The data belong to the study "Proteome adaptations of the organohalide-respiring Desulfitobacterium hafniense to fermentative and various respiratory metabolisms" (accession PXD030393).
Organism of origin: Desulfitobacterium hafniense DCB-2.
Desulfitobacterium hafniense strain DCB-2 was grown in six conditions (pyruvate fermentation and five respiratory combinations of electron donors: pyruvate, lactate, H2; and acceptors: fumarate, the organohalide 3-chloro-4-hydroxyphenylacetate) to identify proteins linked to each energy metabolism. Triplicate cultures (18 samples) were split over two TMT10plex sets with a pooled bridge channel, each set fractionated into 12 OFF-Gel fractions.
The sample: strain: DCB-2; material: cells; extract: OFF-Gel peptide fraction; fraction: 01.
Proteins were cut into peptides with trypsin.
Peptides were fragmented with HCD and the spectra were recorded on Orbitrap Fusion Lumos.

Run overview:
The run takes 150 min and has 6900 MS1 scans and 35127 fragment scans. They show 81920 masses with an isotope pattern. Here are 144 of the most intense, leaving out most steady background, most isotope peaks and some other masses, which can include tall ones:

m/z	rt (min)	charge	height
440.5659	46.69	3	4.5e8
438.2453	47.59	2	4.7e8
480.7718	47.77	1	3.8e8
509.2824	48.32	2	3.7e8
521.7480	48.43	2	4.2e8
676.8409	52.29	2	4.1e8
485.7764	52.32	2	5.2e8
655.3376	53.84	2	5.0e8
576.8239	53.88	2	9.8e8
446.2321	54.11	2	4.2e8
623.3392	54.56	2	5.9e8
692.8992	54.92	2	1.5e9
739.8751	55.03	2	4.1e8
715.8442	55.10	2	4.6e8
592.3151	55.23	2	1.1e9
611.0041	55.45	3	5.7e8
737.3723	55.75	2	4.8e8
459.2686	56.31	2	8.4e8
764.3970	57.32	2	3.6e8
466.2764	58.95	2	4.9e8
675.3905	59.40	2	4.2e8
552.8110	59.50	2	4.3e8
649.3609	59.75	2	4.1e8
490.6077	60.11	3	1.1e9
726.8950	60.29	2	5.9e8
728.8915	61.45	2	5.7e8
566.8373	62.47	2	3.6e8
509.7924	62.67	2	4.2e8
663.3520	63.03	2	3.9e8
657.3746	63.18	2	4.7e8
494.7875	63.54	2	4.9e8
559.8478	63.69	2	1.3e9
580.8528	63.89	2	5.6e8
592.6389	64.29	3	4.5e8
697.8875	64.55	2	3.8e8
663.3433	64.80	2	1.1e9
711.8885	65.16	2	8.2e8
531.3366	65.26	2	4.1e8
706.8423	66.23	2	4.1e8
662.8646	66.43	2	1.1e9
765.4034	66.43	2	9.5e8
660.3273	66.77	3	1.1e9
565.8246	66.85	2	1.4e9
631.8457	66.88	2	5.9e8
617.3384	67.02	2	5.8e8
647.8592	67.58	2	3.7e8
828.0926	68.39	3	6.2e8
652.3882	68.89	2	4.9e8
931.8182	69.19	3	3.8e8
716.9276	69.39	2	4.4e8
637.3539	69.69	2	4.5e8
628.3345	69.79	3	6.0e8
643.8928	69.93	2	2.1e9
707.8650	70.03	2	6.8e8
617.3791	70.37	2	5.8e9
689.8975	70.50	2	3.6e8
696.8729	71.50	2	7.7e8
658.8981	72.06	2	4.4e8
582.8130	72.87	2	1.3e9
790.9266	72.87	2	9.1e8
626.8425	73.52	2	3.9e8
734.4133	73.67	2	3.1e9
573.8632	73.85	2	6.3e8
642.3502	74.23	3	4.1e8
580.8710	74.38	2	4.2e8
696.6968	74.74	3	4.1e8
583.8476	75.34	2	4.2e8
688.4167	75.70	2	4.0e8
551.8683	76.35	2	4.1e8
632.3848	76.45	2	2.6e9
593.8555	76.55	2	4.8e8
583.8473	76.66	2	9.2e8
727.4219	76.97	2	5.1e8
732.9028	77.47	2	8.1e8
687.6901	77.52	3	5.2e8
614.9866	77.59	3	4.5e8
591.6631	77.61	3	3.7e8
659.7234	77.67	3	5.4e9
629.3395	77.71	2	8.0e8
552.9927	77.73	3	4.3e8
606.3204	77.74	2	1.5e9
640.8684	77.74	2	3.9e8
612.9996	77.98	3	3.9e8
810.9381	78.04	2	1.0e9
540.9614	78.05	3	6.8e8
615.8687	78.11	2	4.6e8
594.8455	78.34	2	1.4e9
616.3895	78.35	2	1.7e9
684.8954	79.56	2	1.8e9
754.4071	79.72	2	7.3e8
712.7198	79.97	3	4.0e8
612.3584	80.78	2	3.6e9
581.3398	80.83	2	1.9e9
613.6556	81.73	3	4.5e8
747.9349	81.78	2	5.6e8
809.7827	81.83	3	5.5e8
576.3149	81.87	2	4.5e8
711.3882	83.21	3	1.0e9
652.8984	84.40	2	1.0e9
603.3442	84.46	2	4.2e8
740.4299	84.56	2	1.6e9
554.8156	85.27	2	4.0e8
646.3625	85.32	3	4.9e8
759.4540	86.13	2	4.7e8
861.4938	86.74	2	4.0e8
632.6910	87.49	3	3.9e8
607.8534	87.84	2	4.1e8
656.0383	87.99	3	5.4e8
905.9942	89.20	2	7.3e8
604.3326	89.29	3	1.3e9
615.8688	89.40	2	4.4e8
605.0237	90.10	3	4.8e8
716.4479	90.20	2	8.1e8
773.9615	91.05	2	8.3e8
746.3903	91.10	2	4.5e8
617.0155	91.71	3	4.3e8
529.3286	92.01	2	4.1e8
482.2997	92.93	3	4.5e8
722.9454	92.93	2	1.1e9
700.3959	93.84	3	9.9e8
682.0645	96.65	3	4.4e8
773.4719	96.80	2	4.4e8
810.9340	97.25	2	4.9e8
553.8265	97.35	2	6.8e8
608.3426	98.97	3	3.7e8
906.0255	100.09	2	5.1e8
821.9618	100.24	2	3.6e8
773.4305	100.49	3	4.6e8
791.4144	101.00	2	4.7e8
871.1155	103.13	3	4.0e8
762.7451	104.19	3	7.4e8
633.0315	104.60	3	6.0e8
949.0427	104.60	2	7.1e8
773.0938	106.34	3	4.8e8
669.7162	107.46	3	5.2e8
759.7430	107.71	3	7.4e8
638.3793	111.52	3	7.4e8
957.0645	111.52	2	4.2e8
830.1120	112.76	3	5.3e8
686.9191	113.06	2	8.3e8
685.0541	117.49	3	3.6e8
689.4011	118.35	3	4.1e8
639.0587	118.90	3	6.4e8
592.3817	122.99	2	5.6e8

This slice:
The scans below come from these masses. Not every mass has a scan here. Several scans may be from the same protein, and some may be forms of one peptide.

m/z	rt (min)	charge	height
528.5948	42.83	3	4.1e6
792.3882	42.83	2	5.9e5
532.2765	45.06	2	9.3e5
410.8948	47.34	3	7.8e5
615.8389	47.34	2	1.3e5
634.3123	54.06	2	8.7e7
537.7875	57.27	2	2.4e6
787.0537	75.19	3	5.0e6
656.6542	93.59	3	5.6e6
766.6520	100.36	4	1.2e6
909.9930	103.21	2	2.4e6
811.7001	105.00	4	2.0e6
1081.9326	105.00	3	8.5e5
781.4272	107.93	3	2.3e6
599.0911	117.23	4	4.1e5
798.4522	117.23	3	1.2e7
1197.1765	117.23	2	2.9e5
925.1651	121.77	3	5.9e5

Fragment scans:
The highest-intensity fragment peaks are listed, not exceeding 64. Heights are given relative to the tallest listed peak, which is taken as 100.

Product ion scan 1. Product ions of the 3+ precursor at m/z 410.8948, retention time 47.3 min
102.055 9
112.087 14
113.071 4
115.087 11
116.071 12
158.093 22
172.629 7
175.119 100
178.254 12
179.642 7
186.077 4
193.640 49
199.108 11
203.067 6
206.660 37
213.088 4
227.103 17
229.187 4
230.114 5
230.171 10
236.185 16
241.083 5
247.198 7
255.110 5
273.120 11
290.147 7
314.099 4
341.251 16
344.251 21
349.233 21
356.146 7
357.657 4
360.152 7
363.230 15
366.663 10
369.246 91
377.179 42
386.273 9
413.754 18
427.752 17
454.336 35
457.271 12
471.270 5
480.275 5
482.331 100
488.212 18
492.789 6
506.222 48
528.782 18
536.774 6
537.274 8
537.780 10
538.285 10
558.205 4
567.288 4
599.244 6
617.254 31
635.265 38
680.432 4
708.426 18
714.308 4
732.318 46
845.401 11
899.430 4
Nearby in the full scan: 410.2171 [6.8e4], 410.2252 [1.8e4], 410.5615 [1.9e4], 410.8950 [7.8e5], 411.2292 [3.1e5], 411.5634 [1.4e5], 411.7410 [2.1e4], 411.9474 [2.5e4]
Labelled peaks: 175.119 [y1], 290.147 [y2], 377.179 [y3], 506.222 [y4], 635.265 [y5], 732.318 [y6], 366.663 [y6 2+], 845.401 [y7], 386.273 [b1], 193.640 [b1 2+], 363.230 [b4 2+], 427.752 [b5 2+], 471.270 [b6 2+], 528.782 [b7 2+], 158.093 [y1-NH3], 273.120 [y2-NH3], 360.152 [y3-NH3], 488.212 [y4-H2O], 617.254 [y5-H2O], 714.308 [y6-H2O], 357.657 [y6-H2O 2+], 482.331 [b2-NH3], 708.426 [b4-NH3], 199.108 [internal-PE-CO], 203.067 [internal-SD], 227.103 [internal-PE], 356.146 [internal-PEE], 558.205 [internal-PEESD], 102.055 [imm E], 112.087 [imm R-NH3], 230.171 [tag ion]
Suggested sequence: (tmt)-RLPEESDR
Match probability: 99%
Alternatives: -
Protein: ATPase (Dhaf_4874, B8G0D2)

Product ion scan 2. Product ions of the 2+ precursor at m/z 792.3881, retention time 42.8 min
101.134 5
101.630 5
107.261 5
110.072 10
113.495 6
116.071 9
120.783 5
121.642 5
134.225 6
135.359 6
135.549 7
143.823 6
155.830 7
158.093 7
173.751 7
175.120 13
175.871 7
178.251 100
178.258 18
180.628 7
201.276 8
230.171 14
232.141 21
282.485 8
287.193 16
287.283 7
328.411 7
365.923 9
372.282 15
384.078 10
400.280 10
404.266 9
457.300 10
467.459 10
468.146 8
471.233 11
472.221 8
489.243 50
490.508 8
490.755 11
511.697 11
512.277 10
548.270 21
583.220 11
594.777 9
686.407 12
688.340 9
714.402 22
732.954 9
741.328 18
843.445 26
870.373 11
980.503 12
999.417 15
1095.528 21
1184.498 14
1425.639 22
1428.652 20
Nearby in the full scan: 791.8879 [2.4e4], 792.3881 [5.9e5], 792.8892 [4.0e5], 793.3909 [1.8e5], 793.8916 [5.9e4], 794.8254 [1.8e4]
Labelled peaks: 175.120 [y1], 232.141 [y2], 489.243 [y4], 741.328 [y6], 870.373 [y7], 999.417 [y8], 1184.498 [y10], 287.193 [b1], 400.280 [b2], 457.300 [b3], 714.402 [b5], 843.445 [b6], 980.503 [b7], 490.755 [b7 2+], 1095.528 [b8], 548.270 [b8 2+], 158.093 [y1-NH3], 471.233 [y4-H2O], 472.221 [y4-NH3], 372.282 [a2], 686.407 [a5], 110.072 [imm H], 230.171 [tag ion]
Suggested sequence: (tmt)-GIGQEEHDQEGR
Match probability: 99%
Alternatives: -
Protein: Exodeoxyribonuclease III Xth (Dhaf_4586, B8FWT9)

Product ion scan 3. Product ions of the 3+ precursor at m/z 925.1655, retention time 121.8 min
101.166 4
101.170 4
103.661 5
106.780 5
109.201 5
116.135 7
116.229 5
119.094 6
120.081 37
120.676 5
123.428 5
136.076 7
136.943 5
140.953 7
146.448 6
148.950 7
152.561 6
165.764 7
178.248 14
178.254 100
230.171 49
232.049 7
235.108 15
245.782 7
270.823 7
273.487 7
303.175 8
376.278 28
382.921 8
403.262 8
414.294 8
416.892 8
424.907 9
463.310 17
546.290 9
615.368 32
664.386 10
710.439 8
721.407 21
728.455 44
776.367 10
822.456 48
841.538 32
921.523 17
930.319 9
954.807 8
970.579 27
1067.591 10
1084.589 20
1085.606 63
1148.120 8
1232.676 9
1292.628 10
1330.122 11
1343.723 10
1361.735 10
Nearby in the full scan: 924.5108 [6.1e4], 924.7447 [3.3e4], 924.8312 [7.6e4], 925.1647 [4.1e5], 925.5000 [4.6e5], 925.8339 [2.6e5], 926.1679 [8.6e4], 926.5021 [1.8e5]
Labelled peaks: 376.278 [y1], 463.310 [y2], 664.386 [y4], 721.407 [y5], 822.456 [y6], 921.523 [y7], 1084.589 [y8], 414.294 [b2], 615.368 [b4], 728.455 [b5], 841.538 [b6], 970.579 [b7], 1085.606 [b8], 1232.676 [b9], 710.439 [b5-H2O], 1067.591 [b8-H2O], 120.081 [imm F], 136.076 [imm Y], 230.171 [tag ion]
Suggested sequence: (tmt)-AINSLLEDFQTDIYVTGSNSK(tmt)
Match probability: 99%
Alternatives: -
Protein: ATPase (Dhaf_4874, B8G0D2)

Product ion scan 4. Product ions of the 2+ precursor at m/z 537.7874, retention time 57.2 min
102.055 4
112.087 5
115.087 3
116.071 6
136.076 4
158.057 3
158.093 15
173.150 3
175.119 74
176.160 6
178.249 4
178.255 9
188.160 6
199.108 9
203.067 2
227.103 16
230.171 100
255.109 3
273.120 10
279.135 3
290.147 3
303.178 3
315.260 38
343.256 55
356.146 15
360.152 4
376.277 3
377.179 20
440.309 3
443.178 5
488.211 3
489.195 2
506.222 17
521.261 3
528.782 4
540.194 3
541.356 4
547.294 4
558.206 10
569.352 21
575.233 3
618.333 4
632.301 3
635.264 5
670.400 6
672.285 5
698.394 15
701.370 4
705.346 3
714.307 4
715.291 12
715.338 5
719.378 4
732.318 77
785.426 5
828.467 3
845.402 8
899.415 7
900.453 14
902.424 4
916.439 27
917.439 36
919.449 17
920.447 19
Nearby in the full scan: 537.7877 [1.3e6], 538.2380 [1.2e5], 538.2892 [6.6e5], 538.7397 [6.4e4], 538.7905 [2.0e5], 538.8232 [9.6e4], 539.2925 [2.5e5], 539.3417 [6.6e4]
Compared with scan 1, this peptide measures about 156.10 Da lighter. The peaks in common include scan 1's y1, y2, y3, y4, y5 and y6.
Labelled peaks: 175.119 [y1], 290.147 [y2], 377.179 [y3], 506.222 [y4], 635.264 [y5], 732.318 [y6], 343.256 [b1], 440.309 [b2], 569.352 [b3], 698.394 [b4], 785.426 [b5], 900.453 [b6], 158.093 [y1-NH3], 273.120 [y2-NH3], 360.152 [y3-NH3], 488.211 [y4-H2O], 489.195 [y4-NH3], 714.307 [y6-H2O], 715.291 [y6-NH3], 315.260 [a1], 541.356 [a3], 670.400 [a4], 528.782 [prec-H2O 2+], 199.108 [internal-PE-CO], 203.067 [internal-SD], 227.103 [internal-PE], 356.146 [internal-PEE], 443.178 [internal-PEES], 558.206 [internal-PEESD], 102.055 [imm E], 112.087 [imm R-NH3], 230.171 [tag ion]
Suggested sequence: (tmt)-LPEESDR
Match probability: 99%
Alternatives: -
Protein: ATPase (Dhaf_4874, B8G0D2)

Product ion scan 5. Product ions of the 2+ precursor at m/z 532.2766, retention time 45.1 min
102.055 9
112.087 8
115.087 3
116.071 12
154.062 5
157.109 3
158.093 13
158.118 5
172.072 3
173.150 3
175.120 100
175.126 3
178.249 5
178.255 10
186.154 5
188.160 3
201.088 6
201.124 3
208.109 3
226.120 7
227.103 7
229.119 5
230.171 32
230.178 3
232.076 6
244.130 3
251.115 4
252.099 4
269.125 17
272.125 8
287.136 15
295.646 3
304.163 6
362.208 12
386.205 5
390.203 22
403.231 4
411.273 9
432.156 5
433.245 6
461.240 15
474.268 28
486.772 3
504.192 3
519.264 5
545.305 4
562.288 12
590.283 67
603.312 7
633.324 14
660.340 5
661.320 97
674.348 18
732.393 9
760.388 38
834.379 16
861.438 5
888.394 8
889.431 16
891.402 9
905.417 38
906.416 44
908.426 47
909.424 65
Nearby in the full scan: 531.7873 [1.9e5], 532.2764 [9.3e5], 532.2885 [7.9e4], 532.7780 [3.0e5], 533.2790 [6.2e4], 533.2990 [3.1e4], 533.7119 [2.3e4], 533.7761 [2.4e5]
Labelled peaks: 175.120 [y1], 304.163 [y2], 403.231 [y3], 474.268 [y4], 603.312 [y5], 674.348 [y6], 390.203 [b1], 461.240 [b2], 590.283 [b3], 661.320 [b4], 760.388 [b5], 889.431 [b6], 157.109 [y1-H2O], 158.093 [y1-NH3], 287.136 [y2-NH3], 386.205 [y3-NH3], 362.208 [a1], 433.245 [a2], 562.288 [a3], 633.324 [a4], 732.393 [a5], 861.438 [a6], 201.088 [internal-AE], 201.124 [internal-VE-CO], 229.119 [internal-VE], 272.125 [internal-AEA], 102.055 [imm E], 112.087 [imm R-NH3], 230.171 [tag ion]
Suggested sequence: (tmt)-C(cam)AEAVER
Match probability: 99%
Alternatives: -
Protein: Uroporphyrinogen-III decarboxylase-like protein (Dhaf_2125, B8FS23)

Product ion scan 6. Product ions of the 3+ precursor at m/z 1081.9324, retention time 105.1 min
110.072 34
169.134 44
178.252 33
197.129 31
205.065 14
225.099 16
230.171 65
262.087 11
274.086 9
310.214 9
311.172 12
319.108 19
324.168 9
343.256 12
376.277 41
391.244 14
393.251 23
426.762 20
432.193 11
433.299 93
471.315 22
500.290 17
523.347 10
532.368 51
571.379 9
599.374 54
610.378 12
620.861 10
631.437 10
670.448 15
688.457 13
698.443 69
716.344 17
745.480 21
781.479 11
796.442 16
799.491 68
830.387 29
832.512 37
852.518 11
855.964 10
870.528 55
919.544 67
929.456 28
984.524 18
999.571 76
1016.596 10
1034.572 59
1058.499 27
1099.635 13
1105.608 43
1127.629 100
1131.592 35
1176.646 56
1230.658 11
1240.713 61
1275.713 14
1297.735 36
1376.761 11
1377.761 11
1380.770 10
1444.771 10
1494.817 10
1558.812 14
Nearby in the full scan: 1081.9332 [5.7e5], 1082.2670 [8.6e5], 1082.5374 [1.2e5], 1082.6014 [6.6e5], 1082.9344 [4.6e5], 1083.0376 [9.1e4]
Labelled peaks: 376.277 [y1], 433.299 [y2], 532.368 [y3], 631.437 [y4], 688.457 [y5], 745.480 [y6], 832.512 [y7], 919.544 [y8], 1034.572 [y9], 1105.608 [y10], 1176.646 [y11], 1275.713 [y12], 1376.761 [y13], 343.256 [b1], 471.315 [b2], 599.374 [b3], 698.443 [b4], 799.491 [b5], 870.528 [b6], 999.571 [b7], 1127.629 [b8], 1240.713 [b9], 1297.735 [b10], 1444.771 [b11], 1558.812 [b12], 781.479 [b5-H2O], 852.518 [b6-H2O], 1380.770 [b11-CH4SO], 1494.817 [b12-CH4SO], 571.379 [a3], 670.448 [a4], 1099.635 [a8], 169.134 [internal-PV-CO], 197.129 [internal-PV], 205.065 [internal-GM(ox)], 262.087 [internal-M(ox)N], 310.214 [internal-PVL], 311.172 [internal-NPV], 319.108 [internal-GM(ox)N], 432.193 [internal-LGM(ox)N], 230.171 [tag ion], 1377.761 [y13 M+1]
Suggested sequence: (tmt)-LQQVTAEQLGM(ox)NPVLTVAAN(deam)SSGGVVGK(tmt)
Match probability: 98%
Alternatives: -
Protein: L-lactate permease (Dhaf_3406, B8FPJ2)

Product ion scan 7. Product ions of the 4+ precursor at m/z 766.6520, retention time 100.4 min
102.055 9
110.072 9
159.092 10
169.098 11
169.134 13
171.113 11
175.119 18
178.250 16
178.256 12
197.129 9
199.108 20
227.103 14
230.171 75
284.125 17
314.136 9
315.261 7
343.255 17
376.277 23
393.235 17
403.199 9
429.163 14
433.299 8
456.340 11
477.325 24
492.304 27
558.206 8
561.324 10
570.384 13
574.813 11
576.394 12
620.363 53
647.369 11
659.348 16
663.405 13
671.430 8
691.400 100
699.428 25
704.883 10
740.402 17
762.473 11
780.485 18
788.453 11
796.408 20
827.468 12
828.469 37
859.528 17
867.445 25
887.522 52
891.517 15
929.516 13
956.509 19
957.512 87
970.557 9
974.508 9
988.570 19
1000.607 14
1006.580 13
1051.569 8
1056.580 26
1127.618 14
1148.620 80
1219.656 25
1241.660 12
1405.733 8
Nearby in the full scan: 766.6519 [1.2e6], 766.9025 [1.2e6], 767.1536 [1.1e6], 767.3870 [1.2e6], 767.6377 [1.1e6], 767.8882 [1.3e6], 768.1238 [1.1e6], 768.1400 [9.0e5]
Labelled peaks: 175.119 [y1], 659.348 [y6], 796.408 [y7], 867.445 [y8], 1051.569 [y10], 1148.620 [y11], 574.813 [y11 2+], 1219.656 [y12], 1405.733 [y13], 393.235 [b1], 492.304 [b2], 620.363 [b3], 691.400 [b4], 788.453 [b5], 887.522 [b6], 1000.607 [b7], 663.405 [a4], 859.528 [a6], 314.136 [internal-PTD], 429.163 [internal-PTDD], 558.206 [internal-PTDDE], 102.055 [imm E], 110.072 [imm H], 159.092 [imm W], 230.171 [tag ion]
Suggested sequence: (tmt)-YVQAPVIPTDDETWAPAIAHAQAVDR
Match probability: 99%
Alternatives: -
Protein: Uroporphyrinogen-III decarboxylase-like protein (Dhaf_2125, B8FS23)

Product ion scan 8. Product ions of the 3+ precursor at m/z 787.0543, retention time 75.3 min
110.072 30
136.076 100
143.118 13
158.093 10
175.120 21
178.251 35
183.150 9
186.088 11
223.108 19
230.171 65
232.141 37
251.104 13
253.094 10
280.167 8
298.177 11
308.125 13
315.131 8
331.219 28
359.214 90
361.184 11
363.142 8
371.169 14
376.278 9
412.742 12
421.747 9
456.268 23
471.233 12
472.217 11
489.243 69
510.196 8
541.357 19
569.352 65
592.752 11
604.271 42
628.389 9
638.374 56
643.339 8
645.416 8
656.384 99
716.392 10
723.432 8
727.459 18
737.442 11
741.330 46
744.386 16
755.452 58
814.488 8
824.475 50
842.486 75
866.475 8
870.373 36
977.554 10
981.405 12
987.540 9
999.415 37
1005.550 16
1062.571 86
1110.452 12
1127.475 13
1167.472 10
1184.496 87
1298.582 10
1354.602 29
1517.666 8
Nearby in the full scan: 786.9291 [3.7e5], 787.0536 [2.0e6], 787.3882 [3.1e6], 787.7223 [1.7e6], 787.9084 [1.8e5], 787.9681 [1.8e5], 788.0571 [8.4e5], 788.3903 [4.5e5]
Compared with scan 2, the neutral mass is about 775.38 Da heavier. The peaks in common include scan 2's y1, y2, y4, y6, y7, y8 and y10. Moved by the same mass: that scan's b1 to 1062.571 (b8 here).
Labelled peaks: 175.120 [y1], 232.141 [y2], 361.184 [y3], 489.243 [y4], 604.271 [y5], 741.330 [y6], 371.169 [y6 2+], 870.373 [y7], 999.415 [y8], 1127.475 [y9], 1184.496 [y10], 592.752 [y10 2+], 1354.602 [y12], 1517.666 [y13], 359.214 [b1], 456.268 [b2], 569.352 [b3], 656.384 [b4], 755.452 [b5], 842.486 [b6], 1005.550 [b7], 1062.571 [b8], 158.093 [y1-NH3], 471.233 [y4-H2O], 472.217 [y4-NH3], 981.405 [y8-H2O], 1110.452 [y9-NH3], 1167.472 [y10-NH3], 638.374 [b4-H2O], 737.442 [b5-H2O], 824.475 [b6-H2O], 987.540 [b7-H2O], 331.219 [a1], 541.357 [a3], 628.389 [a4], 727.459 [a5], 814.488 [a6], 977.554 [a7], 186.088 [internal-GQ], 223.108 [internal-SY-CO], 251.104 [internal-SY], 253.094 [internal-HD], 280.167 [internal-PLS-H2O], 298.177 [internal-PLS], 308.125 [internal-SYG], 315.131 [internal-GQE], 510.196 [internal-EHDQ], 110.072 [imm H], 136.076 [imm Y], 230.171 [tag ion]
Suggested sequence: (tmt)-EPLSVSYGIGQEEHDQEGR
Match probability: 99%
Alternatives: -
Protein: Exodeoxyribonuclease III Xth (Dhaf_4586, B8FWT9)

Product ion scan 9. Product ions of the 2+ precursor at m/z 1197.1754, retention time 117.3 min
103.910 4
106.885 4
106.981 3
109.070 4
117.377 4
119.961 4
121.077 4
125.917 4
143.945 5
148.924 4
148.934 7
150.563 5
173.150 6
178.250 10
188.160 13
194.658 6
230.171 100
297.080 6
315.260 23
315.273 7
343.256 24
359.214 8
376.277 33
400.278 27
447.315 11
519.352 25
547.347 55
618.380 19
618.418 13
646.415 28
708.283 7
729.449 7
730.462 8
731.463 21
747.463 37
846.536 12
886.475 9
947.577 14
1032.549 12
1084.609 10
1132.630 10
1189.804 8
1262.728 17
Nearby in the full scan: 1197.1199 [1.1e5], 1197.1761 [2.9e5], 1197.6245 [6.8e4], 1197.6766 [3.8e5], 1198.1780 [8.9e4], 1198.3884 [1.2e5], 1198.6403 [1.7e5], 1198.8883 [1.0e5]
Labelled peaks: 376.277 [y1], 447.315 [y2], 618.380 [y4], 731.463 [y5], 1032.549 [y8], 343.256 [b1], 400.278 [b2], 547.347 [b3], 646.415 [b4], 747.463 [b5], 846.536 [b6], 947.577 [b7], 1262.728 [b10], 729.449 [b5-H2O], 315.260 [a1], 519.352 [a3], 618.418 [a4], 230.171 [tag ion]
Suggested sequence: (tmt)-IGFVTVTSVEVADDLGNAK(tmt)
Match probability: 99%
Alternatives: -
Protein: Ribosome-binding factor A (rbfA, B8FR05)

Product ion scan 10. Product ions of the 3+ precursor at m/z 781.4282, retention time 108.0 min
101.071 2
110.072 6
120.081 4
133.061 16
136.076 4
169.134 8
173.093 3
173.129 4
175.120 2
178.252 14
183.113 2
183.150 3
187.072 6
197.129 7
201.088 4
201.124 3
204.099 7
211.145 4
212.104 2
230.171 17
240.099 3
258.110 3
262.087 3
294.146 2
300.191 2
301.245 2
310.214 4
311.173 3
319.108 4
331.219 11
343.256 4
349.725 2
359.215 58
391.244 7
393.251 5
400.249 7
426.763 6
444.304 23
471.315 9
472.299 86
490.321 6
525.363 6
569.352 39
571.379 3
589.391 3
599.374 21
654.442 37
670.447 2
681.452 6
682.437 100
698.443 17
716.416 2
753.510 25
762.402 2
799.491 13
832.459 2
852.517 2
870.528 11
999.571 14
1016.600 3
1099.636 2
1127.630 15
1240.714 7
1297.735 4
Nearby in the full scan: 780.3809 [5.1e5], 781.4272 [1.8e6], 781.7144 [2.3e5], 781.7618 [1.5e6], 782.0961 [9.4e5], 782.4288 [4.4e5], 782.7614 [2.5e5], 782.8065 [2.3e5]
Against scan 6, this peptide measures about 901.51 Da lighter. The peaks in common include that scan's b3, b4, b5, b6, b7, b8, b9 and b10. Shifted by that mass: that scan's y9 to 133.061 (y1 here), y10 to 204.099 (y2 here).
Labelled peaks: 133.061 [y1], 204.099 [y2], 343.256 [b1], 471.315 [b2], 599.374 [b3], 698.443 [b4], 799.491 [b5], 870.528 [b6], 999.571 [b7], 1127.630 [b8], 1240.714 [b9], 1297.735 [b10], 187.072 [y2-NH3], 258.110 [y3-NH3], 852.517 [b6-H2O], 571.379 [a3], 670.447 [a4], 1099.636 [a8], 310.214 [internal-PVL], 311.173 [internal-NPV], 319.108 [internal-GM(ox)N], 101.071 [imm Q], 230.171 [tag ion]
Suggested sequence: (tmt)-LQQVTAEQLGM(ox)NPVLTVAAN
Match probability: 90%
Alternatives: (tmt)-LQQVTAEQLGMNP(ox)VLTVAAN, 5%
The fragments leave the site open.
Protein: L-lactate permease (Dhaf_3406, B8FPJ2)

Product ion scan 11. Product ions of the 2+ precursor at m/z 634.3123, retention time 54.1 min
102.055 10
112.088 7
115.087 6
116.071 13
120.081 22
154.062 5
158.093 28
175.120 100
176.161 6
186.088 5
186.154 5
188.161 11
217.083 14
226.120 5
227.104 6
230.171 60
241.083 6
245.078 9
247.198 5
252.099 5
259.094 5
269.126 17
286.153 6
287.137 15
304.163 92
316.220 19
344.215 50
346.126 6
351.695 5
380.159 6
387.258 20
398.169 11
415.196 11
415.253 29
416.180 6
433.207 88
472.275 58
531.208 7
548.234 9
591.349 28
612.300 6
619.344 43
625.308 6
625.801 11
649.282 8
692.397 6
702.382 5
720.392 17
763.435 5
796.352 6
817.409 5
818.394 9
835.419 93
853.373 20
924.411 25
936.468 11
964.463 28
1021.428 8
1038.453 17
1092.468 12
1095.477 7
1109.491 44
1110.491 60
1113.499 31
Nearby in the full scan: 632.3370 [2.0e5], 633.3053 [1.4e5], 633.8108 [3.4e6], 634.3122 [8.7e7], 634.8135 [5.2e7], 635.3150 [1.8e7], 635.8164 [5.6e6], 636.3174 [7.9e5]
Labelled peaks: 175.120 [y1], 304.163 [y2], 433.207 [y3], 548.234 [y4], 649.282 [y5], 796.352 [y6], 853.373 [y7], 924.411 [y8], 344.215 [b1], 415.253 [b2], 472.275 [b3], 619.344 [b4], 720.392 [b5], 835.419 [b6], 964.463 [b7], 158.093 [y1-NH3], 286.153 [y2-H2O], 287.137 [y2-NH3], 415.196 [y3-H2O], 416.180 [y3-NH3], 531.208 [y4-NH3], 702.382 [b5-H2O], 817.409 [b6-H2O], 818.394 [b6-NH3], 316.220 [a1], 387.258 [a2], 591.349 [a4], 692.397 [a5], 936.468 [a7], 625.308 [prec-H2O 2+], 625.801 [prec-NH3 2+], 217.083 [internal-TD], 241.083 [internal-EE-H2O], 245.078 [internal-DE], 259.094 [internal-EE], 346.126 [internal-TDE], 102.055 [imm E], 112.088 [imm R-NH3], 120.081 [imm F], 230.171 [tag ion]
Suggested sequence: (tmt)-NAGFTDEER
Match probability: 99%
Alternatives: -
Protein: Exodeoxyribonuclease III Xth (Dhaf_4586, B8FWT9)

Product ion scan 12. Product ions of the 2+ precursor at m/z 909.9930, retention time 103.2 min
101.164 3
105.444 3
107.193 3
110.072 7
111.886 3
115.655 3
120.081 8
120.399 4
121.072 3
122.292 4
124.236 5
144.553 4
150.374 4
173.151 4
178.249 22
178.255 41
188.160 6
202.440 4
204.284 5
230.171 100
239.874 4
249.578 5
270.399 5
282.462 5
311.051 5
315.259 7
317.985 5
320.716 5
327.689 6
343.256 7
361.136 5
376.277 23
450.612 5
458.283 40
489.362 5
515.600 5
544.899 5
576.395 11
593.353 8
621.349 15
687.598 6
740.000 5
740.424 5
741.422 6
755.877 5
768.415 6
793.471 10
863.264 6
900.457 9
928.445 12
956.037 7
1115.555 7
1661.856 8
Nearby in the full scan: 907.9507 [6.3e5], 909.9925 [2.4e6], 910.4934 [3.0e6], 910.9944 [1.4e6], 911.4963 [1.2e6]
Labelled peaks: 376.277 [y1], 489.362 [y2], 576.395 [y3], 343.256 [b1], 458.283 [b2], 621.349 [b3], 768.415 [b4], 928.445 [b5], 315.259 [a1], 593.353 [a3], 740.424 [a4], 900.457 [a5], 120.081 [imm F], 230.171 [tag ion]
Suggested sequence: (tmt)-IDYFC(cam)VSESLK(tmt)
Match probability: 99%
Alternatives: -
Protein: Exodeoxyribonuclease III Xth (Dhaf_4586, B8FWT9)

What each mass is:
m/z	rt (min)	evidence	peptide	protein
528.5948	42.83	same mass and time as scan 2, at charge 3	(tmt)-GIGQEEHDQEGR	Exodeoxyribonuclease III Xth (B8FWT9)
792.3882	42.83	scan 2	(tmt)-GIGQEEHDQEGR	Exodeoxyribonuclease III Xth (B8FWT9)
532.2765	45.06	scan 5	(tmt)-C(cam)AEAVER	Uroporphyrinogen-III decarboxylase-like protein (B8FS23)
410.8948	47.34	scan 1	(tmt)-RLPEESDR	ATPase (B8G0D2)
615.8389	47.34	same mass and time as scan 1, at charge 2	(tmt)-RLPEESDR	ATPase (B8G0D2)
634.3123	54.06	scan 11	(tmt)-NAGFTDEER	Exodeoxyribonuclease III Xth (B8FWT9)
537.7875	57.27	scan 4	(tmt)-LPEESDR	ATPase (B8G0D2)
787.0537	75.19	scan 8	(tmt)-EPLSVSYGIGQEEHDQEGR	Exodeoxyribonuclease III Xth (B8FWT9)
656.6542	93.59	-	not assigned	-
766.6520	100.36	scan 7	(tmt)-YVQAPVIPTDDETWAPAIAHAQAVDR	Uroporphyrinogen-III decarboxylase-like protein (B8FS23)
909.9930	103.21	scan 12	(tmt)-IDYFC(cam)VSESLK(tmt)	Exodeoxyribonuclease III Xth (B8FWT9)
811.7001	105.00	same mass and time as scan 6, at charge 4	(tmt)-LQQVTAEQLGM(ox)NPVLTVAAN(deam)SSGGVVGK(tmt)	L-lactate permease (B8FPJ2)
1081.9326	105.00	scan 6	(tmt)-LQQVTAEQLGM(ox)NPVLTVAAN(deam)SSGGVVGK(tmt)	L-lactate permease (B8FPJ2)
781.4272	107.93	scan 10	(tmt)-LQQVTAEQLGM(ox)NPVLTVAAN (site uncertain)	L-lactate permease (B8FPJ2)
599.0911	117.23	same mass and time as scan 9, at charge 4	(tmt)-IGFVTVTSVEVADDLGNAK(tmt)	rbfA
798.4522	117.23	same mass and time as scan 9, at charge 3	(tmt)-IGFVTVTSVEVADDLGNAK(tmt)	rbfA
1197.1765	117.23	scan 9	(tmt)-IGFVTVTSVEVADDLGNAK(tmt)	rbfA
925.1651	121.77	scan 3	(tmt)-AINSLLEDFQTDIYVTGSNSK(tmt)	ATPase (B8G0D2)

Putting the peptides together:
- Scans 1, 3 and 4: 3 peptides of ATPase (Dhaf_4874, B8G0D2). These scans cover residues 101-121 and 348-355 of its 399 residues.
- Scans 2, 8, 11 and 12: 4 peptides of Exodeoxyribonuclease III Xth (Dhaf_4586, B8FWT9). These scans cover residues 72-90, 163-171 and 215-225 of its 250 residues.
- Scans 5 and 7: 2 peptides of Uroporphyrinogen-III decarboxylase-like protein (Dhaf_2125, B8FS23). These scans cover residues 84-109 and 279-285 of its 327 residues.
- Scans 6 and 10: 2 peptides of L-lactate permease (Dhaf_3406, B8FPJ2). These scans cover residues 464-491 of its 554 residues.